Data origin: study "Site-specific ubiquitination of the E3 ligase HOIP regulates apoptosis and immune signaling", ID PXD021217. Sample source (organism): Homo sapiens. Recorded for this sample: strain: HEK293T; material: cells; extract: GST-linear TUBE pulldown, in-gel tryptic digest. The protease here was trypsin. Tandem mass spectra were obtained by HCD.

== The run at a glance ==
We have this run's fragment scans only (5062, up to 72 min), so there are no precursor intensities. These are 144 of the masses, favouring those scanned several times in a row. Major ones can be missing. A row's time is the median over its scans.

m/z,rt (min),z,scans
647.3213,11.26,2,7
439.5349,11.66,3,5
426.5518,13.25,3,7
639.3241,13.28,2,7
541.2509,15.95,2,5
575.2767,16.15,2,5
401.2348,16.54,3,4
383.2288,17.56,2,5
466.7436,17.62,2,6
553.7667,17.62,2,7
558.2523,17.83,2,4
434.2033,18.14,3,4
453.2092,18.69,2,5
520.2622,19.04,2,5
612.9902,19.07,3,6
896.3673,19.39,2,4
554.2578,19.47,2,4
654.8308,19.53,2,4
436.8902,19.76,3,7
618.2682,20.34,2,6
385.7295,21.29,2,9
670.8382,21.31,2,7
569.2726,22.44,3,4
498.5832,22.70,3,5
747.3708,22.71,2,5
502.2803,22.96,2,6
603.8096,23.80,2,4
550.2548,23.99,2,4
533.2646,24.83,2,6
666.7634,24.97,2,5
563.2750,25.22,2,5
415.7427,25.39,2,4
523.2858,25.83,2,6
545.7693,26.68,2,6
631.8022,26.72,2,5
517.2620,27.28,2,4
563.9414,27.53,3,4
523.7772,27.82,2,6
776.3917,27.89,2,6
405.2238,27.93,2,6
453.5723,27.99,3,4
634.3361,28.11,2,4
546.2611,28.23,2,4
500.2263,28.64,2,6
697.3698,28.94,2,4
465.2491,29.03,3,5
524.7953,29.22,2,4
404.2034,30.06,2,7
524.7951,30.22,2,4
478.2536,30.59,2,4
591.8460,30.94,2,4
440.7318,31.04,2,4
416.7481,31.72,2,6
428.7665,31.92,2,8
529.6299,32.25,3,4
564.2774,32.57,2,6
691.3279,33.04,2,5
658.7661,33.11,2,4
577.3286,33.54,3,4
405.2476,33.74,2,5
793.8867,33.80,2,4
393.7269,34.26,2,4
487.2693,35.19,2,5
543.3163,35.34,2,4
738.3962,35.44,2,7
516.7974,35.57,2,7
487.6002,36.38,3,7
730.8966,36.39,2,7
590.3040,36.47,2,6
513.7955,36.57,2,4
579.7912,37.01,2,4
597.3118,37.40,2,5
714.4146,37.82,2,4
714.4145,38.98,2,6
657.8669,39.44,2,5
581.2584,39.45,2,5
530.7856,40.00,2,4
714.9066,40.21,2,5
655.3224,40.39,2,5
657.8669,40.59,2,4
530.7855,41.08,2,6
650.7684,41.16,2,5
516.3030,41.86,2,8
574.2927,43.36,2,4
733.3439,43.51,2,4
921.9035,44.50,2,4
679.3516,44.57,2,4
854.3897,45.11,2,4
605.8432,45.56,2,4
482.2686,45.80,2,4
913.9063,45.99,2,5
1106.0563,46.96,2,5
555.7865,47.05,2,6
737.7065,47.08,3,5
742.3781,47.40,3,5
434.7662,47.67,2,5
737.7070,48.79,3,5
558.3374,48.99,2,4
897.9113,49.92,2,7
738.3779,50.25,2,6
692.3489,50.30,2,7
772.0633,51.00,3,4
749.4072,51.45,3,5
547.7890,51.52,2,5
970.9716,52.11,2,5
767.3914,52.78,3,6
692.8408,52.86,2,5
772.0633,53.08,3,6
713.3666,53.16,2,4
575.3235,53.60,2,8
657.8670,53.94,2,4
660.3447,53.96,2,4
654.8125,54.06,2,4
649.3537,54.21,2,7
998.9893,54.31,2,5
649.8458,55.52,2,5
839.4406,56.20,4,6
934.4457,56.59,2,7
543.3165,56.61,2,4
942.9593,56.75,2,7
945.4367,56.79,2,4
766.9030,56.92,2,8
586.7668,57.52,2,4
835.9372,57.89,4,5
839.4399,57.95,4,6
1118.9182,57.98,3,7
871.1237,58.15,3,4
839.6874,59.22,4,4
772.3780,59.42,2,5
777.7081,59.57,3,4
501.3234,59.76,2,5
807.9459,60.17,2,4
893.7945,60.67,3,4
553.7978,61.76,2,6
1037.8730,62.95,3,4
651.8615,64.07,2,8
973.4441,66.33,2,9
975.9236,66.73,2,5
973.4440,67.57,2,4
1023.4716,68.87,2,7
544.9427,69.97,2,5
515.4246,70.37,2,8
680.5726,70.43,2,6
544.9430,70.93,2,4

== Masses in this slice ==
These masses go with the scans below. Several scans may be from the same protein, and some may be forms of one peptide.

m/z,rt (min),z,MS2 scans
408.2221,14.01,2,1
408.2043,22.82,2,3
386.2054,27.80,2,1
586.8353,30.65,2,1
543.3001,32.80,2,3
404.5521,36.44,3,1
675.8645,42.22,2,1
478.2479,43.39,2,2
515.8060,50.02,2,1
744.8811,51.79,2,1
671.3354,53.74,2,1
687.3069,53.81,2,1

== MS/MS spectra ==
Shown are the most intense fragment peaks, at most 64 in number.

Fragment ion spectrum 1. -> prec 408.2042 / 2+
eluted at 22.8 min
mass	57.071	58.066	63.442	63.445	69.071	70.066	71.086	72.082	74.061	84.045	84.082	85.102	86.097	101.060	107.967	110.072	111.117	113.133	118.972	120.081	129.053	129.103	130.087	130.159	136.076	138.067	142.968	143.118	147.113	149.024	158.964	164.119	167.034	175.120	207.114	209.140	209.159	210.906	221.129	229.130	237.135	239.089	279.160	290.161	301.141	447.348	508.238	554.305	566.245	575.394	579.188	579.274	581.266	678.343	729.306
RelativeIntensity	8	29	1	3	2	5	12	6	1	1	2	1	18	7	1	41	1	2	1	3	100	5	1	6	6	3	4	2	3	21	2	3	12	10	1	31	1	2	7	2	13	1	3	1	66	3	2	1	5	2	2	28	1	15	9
Peaks accounted for: 110.072 immonium H, 209.140 a2, 579.274 y5, 86.097 immonium L/I, 678.343 y6, 237.135 b2, 175.120 y1, 72.082 immonium V, 229.130 y2-NH3, 508.238 y4, 290.161 b3-H2O
Top hit: HVAC[+45.9877]LAR [0.90]
Source protein: Protein scribble homolog (SCRIB, Q14160)

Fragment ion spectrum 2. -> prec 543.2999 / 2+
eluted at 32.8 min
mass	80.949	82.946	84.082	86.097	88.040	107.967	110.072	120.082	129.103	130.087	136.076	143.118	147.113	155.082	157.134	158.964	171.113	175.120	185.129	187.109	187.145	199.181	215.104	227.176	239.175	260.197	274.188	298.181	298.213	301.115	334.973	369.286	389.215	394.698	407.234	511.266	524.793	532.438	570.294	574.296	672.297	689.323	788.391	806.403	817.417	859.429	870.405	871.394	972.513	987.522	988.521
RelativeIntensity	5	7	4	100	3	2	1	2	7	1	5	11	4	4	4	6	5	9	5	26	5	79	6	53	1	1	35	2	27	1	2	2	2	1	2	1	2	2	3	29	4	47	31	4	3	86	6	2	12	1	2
Peaks accounted for: 86.097 immonium L/I, 859.429 y8, 199.181 a2, 227.176 b2, 689.323 y6, 274.188 y2, 788.391 y7, 574.296 y5, 298.213 b3, 187.109 VN[+0.9840]-CO internal, 972.513 y9, 143.118 AV-CO internal, 175.120 y1, 215.104 VN[+0.9840] internal, 171.113 AV internal, 185.129 LA internal, 157.134 LA-CO internal, 672.297 y6-NH3, 88.040 immonium D, 389.215 y3, 301.115 N[+0.9840]GQ internal, 394.698 y7++
Top hit: ILAVN[+0.9840]GQDVR [0.99]
Source protein: Protein scribble homolog (SCRIB, Q14160)

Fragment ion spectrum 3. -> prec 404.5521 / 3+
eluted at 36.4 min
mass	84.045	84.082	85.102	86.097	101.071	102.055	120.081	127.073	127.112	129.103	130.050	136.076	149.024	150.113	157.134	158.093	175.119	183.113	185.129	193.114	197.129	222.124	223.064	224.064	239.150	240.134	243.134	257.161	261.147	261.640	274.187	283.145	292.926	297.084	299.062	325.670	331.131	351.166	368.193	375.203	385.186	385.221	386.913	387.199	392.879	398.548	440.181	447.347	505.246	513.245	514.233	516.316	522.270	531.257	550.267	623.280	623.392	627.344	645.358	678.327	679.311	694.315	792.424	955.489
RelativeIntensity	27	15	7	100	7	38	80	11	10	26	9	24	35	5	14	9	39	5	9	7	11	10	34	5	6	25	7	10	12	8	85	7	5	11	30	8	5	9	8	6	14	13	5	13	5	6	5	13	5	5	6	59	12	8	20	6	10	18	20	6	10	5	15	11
Peaks accounted for: 86.097 immonium L/I, 274.187 y2, 120.081 immonium F, 516.316 y4, 175.119 y1, 102.055 immonium E, 84.045 immonium E-H2O, 240.134 b2-NH3, 136.076 immonium Y, 550.267 b4-NH3, 645.358 y5, 627.344 y5-H2O, 84.082 immonium K-NH3, 792.424 y6, 385.221 y3-H2O, 955.489 y7, 679.311 b5-NH3, 257.161 b2, 158.093 y1-NH3, 243.134 EL internal, 101.071 a1, 193.114 y3-H2O++, 678.327 b5-H2O, 239.150 b2-H2O, 398.548 prec-H2O+++, 440.181 YFE internal
Top hit: QKYFELEVR [0.99]
Source protein: Protein scribble homolog (SCRIB, Q14160)

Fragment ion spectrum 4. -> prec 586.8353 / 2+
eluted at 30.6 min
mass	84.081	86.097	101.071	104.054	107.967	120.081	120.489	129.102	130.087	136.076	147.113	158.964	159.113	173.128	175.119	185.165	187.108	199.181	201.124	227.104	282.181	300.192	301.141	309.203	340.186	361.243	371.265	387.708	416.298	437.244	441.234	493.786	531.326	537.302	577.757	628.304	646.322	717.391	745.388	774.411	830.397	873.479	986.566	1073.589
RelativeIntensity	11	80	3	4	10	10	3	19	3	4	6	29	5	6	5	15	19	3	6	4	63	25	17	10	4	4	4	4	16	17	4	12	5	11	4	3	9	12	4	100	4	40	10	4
Peaks accounted for: 774.411 y7, 86.097 immonium L/I, 282.181 b3-H2O, 873.479 y8, 300.192 b3, 129.102 y1-H2O, 187.108 b2, 437.244 y8++, 416.298 y3, 717.391 y6, 493.786 y9++, 537.302 y10++, 84.081 immonium K-NH3, 986.566 y9, 173.128 SL-CO internal, 147.113 y1, 201.124 SL internal, 159.113 a2, 531.326 y4, 1073.589 y10, 387.708 y7++, 130.087 y1-NH3
Top hit: VSLVGADDLRK [0.99]
Source protein: Protein scribble homolog (SCRIB, Q14160)

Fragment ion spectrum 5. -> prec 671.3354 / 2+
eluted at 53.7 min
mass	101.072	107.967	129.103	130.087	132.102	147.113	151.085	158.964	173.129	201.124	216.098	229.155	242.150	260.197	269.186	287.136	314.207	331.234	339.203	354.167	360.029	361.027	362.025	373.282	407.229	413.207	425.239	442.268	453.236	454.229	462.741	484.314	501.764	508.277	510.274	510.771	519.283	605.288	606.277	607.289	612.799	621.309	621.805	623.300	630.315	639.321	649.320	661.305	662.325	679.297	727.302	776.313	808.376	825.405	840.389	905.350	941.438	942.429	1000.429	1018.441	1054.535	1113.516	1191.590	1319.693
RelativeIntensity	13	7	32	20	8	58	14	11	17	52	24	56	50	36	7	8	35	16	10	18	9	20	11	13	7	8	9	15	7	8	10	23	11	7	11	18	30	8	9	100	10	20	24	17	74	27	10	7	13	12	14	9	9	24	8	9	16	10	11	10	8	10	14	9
Peaks accounted for: 216.098 b2, 941.438 y8, 727.302 y6, 101.072 immonium Q, 287.136 b3, 605.288 y11-NH3++, 840.389 y7
Top hit: NTALTLAC[+45.9877]FQGR picked at isotope +1 [0.35] or QLEYMRNM[+15.9949]IK [0.05]
Different peptides fit this precursor.
Source protein: Ankyrin repeat and KH domain-containing protein 1 (ANKHD1, Q8IWZ3) (or a close relative), if the peptide is right

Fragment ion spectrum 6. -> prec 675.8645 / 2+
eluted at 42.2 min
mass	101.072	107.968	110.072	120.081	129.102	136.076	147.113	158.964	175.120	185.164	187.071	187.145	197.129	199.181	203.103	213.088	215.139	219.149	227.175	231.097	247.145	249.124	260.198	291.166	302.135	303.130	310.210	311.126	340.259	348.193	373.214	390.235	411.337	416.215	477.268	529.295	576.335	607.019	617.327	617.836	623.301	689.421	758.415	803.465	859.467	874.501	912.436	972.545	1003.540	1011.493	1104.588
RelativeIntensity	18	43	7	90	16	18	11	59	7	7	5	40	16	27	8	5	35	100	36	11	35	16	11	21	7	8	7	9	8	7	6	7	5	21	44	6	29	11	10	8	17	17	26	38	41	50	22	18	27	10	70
Peaks accounted for: 219.149 a2, 120.081 immonium F, 1104.588 y11, 874.501 y9, 477.268 y5, 803.465 y8, 247.145 b2, 576.335 y6, 1003.540 y10, 291.166 y3, 689.421 y7, 129.102 y1-H2O, 249.124 FT internal, 231.097 TE internal, 147.113 y1, 617.327 y12-H2O++, 203.103 TE-CO internal, 390.235 y4, 348.193 b3, 302.135 TEA internal, 213.088 TE-H2O internal
Top hit: VFTEANLVSVGSK [0.99]
Source protein: Midasin (MDN1, Q9NU22)

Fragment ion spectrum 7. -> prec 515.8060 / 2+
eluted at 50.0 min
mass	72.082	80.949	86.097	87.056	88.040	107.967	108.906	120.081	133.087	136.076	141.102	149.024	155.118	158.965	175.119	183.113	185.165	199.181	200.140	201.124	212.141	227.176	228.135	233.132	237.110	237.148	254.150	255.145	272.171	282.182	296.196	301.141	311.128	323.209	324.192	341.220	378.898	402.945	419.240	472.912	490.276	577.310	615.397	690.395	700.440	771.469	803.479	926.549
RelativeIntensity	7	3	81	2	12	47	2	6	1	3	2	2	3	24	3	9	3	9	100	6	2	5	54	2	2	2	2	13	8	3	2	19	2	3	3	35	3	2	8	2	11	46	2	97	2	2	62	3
Peaks accounted for: 200.140 a2, 690.395 y6, 86.097 immonium L/I, 803.479 y7, 228.135 b2, 577.310 y5, 341.220 b3, 255.145 y2-NH3, 490.276 y4, 199.181 LI-CO internal, 183.113 LS-H2O internal, 419.240 y3, 272.171 y2, 120.081 immonium F, 201.124 LS internal, 227.176 LI internal, 324.192 b3-NH3, 175.119 y1, 323.209 b3-H2O, 87.056 a1
Top hit: NLILSAFPR [0.99]
Source protein: CCR4-NOT transcription complex subunit 1 (CNOT1, A5YKK6)

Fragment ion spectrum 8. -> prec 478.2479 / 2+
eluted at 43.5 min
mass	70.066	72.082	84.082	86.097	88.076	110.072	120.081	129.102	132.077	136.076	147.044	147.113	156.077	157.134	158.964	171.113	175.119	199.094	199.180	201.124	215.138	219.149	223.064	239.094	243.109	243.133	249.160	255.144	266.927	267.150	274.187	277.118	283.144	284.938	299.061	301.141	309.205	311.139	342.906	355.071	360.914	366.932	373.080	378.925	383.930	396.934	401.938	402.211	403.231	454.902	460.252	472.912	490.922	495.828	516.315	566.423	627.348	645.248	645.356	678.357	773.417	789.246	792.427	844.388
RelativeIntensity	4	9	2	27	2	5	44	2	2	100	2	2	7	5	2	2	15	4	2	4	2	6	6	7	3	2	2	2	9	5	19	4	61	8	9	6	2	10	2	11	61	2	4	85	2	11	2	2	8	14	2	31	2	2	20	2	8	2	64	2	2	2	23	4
Compared with scan 3, this peptide measures about 256.15 Da lighter. The peaks in common include that scan's y1, y2, y4, y5 and y6.
Peaks accounted for: 136.076 immonium Y, 645.356 y5, 283.144 a2, 120.081 immonium F, 86.097 immonium L/I, 792.427 y6, 516.315 y4, 274.187 y2, 175.119 y1, 311.139 b2, 72.082 immonium V, 627.348 y5-H2O, 403.231 y3, 277.118 FE internal, 243.133 EL internal, 215.138 EL-CO internal
Top hit: YFELEVR [0.99]
Source protein: Protein scribble homolog (SCRIB, Q14160)

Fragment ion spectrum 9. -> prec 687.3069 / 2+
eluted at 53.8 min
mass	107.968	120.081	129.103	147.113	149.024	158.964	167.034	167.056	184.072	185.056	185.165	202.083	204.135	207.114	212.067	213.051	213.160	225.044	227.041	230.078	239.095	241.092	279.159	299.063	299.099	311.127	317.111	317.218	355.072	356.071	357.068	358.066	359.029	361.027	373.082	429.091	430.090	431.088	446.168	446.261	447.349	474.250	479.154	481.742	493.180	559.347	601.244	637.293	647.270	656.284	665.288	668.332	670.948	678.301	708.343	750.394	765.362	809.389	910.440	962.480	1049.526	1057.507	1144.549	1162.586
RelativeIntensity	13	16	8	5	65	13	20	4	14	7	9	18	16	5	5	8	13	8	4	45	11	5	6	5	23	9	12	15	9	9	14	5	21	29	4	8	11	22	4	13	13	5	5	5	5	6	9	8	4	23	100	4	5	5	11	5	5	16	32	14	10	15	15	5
Peaks accounted for: 230.078 b2, 910.440 y8, 299.099 b3-H2O, 202.083 a2, 120.081 immonium F, 204.135 y2, 809.389 y7, 317.218 y3, 1144.549 y10, 1057.507 y9, 446.261 y4, 317.111 b3, 708.343 y6, 129.103 y1-H2O, 213.051 b2-NH3, 559.347 y5, 493.180 TC[+45.9877]IE internal, 678.301 prec-H2O++, 212.067 b2-H2O, 147.113 y1, 446.168 b4-H2O
Top hit: NDSFTTC[+45.9877]IELGK [0.90]
Source protein: Spectrin beta chain, non-erythrocytic 1 (SPTBN1, Q01082)

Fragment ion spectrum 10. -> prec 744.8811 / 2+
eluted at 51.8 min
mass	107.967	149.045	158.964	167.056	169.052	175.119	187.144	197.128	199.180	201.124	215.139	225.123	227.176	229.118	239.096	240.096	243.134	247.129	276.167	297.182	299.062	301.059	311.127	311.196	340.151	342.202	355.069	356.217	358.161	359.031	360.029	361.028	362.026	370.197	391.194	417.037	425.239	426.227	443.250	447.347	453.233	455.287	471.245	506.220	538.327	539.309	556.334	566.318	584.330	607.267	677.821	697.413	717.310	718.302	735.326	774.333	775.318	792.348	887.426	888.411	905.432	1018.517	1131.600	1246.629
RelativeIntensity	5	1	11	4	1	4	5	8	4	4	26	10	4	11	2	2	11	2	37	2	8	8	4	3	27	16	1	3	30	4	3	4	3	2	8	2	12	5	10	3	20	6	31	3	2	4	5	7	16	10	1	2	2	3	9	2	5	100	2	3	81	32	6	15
Peaks accounted for: 792.348 y7, 905.432 y8, 276.167 y2, 1018.517 y9, 471.245 b4, 358.161 b3, 340.151 b3-H2O, 215.139 a2, 453.233 b4-H2O, 584.330 b5, 342.202 IDL internal, 1246.629 y11, 243.134 b2, 229.118 ID internal, 443.250 a4, 607.267 y5, 225.123 b2-H2O, 735.326 y6, 391.194 y3, 566.318 b5-H2O, 1131.600 y10, 455.287 IDLL internal, 556.334 a5, 775.318 y7-NH3, 175.119 y1, 227.176 LL internal, 201.124 ID-CO internal, 199.180 LL-CO internal, 506.220 y4, 718.302 y6-NH3, 888.411 y8-NH3, 774.333 y7-H2O, 887.426 y8-H2O, 717.310 y6-H2O, 697.413 b6
Top hit: EIDLLLGQTDDTR [0.99]
Source protein: U5 small nuclear ribonucleoprotein 200 kDa helicase (SNRNP200, O75643)

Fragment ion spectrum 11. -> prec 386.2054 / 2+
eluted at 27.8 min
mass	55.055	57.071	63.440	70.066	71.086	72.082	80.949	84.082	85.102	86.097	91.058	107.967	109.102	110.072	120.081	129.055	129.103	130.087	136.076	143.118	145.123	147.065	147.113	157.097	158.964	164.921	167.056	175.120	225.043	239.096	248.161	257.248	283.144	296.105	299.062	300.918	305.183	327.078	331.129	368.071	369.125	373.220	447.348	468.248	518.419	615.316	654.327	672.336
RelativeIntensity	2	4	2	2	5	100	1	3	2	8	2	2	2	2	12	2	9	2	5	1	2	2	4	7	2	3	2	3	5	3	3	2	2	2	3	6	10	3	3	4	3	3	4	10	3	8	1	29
Peaks accounted for: 72.082 immonium V, 672.336 y6, 120.081 immonium F, 305.183 y3, 468.248 y4, 129.103 a2, 615.316 y5, 157.097 b2, 136.076 immonium Y, 147.113 y1, 248.161 y2, 84.082 immonium K-NH3, 130.087 y1-NH3, 654.327 y6-H2O
Top hit: VGFYGTK [0.99]
Source protein: Dedicator of cytokinesis protein 7 (DOCK7, Q96N67)

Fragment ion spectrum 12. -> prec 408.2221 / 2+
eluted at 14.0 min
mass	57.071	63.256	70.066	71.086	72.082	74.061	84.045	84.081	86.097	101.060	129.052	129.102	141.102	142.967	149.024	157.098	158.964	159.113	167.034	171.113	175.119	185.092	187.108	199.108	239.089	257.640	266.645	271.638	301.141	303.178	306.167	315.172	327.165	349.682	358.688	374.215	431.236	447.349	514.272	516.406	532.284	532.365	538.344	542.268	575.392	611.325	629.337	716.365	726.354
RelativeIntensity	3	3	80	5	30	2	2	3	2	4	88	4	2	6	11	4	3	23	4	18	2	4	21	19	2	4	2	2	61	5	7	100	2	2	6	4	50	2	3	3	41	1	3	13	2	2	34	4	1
Peaks accounted for: 315.172 y7++, 70.066 immonium P, 431.236 y5, 532.284 y6, 629.337 y7, 72.082 immonium V, 159.113 a2, 187.108 b2, 199.108 PT internal, 171.113 PT-CO internal, 306.167 y7-H2O++, 358.688 y8++, 303.178 y3, 257.640 y6-H2O++, 716.365 y8, 185.092 SP internal, 157.098 SP-CO internal, 374.215 y4, 514.272 y6-H2O, 611.325 y7-H2O, 349.682 y8-H2O++, 74.061 immonium T, 266.645 y6++, 175.119 y1, 327.165 PTGA internal
Top hit: VSPTGAAGR [0.99]
Source protein: Protein scribble homolog (SCRIB, Q14160)

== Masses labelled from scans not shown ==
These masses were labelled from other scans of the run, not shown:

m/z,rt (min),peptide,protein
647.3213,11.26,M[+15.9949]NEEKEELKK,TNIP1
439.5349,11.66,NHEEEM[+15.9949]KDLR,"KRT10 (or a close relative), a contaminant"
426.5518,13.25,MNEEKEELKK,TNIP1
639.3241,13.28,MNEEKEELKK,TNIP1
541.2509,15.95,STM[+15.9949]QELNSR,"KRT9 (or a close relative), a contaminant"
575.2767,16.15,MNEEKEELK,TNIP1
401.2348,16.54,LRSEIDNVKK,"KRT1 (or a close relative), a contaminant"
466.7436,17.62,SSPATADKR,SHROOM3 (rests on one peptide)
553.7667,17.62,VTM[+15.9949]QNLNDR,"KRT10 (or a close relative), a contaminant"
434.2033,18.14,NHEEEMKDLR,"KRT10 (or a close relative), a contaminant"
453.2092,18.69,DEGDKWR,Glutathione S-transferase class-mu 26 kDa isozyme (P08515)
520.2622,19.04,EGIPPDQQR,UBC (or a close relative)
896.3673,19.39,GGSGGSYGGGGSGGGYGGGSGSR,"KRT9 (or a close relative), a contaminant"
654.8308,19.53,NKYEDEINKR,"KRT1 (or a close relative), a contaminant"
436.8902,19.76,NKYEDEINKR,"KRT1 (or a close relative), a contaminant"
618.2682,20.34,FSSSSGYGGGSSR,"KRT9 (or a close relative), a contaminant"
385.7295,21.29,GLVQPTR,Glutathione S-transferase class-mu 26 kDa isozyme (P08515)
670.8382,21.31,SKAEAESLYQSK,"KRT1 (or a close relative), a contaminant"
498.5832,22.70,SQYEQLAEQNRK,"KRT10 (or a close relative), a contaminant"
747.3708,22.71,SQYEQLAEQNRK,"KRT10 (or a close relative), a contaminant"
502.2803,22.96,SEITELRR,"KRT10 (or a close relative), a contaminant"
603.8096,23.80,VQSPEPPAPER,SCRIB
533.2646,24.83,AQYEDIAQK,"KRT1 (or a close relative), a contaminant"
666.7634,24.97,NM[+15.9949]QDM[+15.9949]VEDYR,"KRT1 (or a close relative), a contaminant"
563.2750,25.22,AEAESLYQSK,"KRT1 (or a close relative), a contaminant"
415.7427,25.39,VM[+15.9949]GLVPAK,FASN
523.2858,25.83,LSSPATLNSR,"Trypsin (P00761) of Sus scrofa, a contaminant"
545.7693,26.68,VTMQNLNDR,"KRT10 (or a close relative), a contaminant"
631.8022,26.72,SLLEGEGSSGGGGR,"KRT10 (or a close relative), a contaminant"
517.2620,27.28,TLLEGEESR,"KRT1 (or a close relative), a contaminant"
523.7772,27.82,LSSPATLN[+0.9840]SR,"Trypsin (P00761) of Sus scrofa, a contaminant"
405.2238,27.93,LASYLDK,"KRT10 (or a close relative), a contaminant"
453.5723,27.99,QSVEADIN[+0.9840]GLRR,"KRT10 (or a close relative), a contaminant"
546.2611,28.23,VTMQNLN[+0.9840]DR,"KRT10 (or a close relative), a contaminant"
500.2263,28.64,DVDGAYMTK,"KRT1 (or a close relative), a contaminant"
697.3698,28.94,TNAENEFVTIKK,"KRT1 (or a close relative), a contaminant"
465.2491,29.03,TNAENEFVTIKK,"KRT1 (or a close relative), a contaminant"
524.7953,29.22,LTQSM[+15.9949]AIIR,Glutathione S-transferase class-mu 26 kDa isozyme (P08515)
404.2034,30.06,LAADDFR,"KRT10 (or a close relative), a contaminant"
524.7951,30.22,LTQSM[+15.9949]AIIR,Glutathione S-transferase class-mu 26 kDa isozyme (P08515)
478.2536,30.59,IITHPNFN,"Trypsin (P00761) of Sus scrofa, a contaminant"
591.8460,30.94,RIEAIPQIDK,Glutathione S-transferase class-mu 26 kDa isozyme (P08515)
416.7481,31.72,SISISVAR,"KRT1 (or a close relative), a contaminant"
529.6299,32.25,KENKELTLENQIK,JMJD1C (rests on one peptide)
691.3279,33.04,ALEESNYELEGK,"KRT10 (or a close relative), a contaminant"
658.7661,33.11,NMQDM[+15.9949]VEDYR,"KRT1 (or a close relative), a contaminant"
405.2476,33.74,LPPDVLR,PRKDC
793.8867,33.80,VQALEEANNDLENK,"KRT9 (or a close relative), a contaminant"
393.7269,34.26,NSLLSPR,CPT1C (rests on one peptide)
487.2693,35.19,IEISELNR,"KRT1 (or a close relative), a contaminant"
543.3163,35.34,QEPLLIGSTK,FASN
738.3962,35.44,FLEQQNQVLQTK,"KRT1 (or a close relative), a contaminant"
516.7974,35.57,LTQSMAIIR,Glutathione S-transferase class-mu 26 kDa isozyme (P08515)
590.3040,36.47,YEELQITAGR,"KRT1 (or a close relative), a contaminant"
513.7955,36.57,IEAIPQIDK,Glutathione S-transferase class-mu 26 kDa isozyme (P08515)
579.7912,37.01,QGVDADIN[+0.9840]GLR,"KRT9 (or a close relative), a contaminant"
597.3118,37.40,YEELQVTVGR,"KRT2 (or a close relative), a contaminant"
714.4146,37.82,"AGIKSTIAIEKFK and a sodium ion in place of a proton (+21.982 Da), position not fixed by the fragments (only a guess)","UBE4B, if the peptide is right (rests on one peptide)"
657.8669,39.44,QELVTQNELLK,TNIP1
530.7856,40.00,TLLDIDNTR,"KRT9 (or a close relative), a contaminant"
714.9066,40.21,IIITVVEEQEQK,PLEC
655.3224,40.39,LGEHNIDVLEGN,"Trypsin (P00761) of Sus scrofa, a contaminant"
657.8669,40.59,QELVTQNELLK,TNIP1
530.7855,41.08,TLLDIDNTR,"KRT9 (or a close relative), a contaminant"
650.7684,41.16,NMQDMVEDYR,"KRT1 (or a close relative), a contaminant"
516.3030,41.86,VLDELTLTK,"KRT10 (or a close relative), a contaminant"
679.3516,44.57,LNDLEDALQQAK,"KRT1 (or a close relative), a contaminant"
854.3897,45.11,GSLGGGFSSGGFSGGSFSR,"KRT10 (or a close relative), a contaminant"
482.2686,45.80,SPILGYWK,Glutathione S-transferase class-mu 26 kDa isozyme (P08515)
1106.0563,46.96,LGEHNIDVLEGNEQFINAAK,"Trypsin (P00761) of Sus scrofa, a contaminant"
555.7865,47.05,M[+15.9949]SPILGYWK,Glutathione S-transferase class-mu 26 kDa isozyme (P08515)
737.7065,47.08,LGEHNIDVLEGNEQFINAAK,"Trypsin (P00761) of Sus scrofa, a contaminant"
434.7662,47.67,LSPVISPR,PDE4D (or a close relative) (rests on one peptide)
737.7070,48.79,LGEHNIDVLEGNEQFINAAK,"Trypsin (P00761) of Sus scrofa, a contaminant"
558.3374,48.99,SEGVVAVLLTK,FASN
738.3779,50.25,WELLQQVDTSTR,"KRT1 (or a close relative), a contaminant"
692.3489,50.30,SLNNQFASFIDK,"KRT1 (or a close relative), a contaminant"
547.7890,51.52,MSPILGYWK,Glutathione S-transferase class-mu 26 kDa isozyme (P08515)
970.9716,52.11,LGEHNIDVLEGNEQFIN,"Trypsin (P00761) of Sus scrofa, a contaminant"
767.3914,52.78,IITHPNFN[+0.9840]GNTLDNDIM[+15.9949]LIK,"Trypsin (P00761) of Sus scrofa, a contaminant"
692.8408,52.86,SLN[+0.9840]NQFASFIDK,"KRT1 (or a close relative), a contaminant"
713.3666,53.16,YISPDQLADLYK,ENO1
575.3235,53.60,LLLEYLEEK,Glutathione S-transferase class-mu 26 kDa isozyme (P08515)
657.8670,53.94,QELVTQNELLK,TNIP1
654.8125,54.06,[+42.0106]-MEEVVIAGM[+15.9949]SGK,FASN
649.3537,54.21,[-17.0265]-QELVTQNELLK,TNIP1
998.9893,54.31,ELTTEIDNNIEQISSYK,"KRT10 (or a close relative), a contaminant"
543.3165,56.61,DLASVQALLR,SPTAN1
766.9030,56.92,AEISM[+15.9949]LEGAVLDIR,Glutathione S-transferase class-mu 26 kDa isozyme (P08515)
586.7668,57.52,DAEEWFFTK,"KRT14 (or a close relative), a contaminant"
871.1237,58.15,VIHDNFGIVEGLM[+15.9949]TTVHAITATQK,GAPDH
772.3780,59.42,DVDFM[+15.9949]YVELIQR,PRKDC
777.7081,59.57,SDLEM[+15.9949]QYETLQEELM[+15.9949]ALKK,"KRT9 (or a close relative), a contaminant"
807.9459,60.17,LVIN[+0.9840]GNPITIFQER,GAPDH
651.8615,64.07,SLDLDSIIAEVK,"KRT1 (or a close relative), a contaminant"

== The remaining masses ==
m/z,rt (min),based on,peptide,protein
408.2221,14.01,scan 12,VSPTGAAGR,SCRIB
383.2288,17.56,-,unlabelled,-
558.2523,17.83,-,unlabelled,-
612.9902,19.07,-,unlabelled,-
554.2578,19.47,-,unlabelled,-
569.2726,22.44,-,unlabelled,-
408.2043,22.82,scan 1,HVAC[+45.9877]LAR,SCRIB
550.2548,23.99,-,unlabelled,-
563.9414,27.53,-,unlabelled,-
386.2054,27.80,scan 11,VGFYGTK,DOCK7
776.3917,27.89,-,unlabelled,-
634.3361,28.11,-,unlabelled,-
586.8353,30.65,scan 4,VSLVGADDLRK,SCRIB
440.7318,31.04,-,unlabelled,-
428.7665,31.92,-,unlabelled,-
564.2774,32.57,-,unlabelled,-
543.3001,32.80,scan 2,ILAVN[+0.9840]GQDVR,SCRIB
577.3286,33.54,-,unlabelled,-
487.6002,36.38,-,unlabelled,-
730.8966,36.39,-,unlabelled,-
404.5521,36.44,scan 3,QKYFELEVR,SCRIB
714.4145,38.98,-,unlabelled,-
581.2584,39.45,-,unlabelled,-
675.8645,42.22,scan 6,VFTEANLVSVGSK,MDN1
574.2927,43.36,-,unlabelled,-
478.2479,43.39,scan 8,YFELEVR,SCRIB
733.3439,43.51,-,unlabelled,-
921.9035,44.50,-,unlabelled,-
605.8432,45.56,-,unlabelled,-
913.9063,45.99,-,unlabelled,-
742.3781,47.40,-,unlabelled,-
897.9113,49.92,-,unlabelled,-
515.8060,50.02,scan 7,NLILSAFPR,CNOT1
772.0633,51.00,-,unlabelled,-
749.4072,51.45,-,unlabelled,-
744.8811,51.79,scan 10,EIDLLLGQTDDTR,SNRNP200
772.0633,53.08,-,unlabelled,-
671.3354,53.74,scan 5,NTALTLAC[+45.9877]FQGR picked at isotope +1 (only a guess),"ANKHD1 (or a close relative), if the peptide is right"
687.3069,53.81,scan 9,NDSFTTC[+45.9877]IELGK,SPTBN1
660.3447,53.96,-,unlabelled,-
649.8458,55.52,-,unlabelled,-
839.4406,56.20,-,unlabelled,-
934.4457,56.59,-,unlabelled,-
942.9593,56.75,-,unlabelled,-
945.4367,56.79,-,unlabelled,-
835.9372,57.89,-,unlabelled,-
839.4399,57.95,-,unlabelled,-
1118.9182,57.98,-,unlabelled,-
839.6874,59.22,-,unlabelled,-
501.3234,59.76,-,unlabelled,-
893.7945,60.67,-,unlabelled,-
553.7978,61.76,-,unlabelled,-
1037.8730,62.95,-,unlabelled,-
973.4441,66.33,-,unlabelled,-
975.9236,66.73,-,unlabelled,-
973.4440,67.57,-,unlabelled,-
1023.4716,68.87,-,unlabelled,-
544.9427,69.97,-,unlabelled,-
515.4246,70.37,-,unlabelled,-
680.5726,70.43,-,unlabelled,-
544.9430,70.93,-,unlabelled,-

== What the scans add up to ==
- Scans 1, 2, 3, 4, 8 and 12: 6 peptides of Protein scribble homolog (SCRIB, Q14160). These scans cover residues 861-867, 1058-1067, 1139-1147, 1358-1366 and 1377-1387 of its 1655 residues.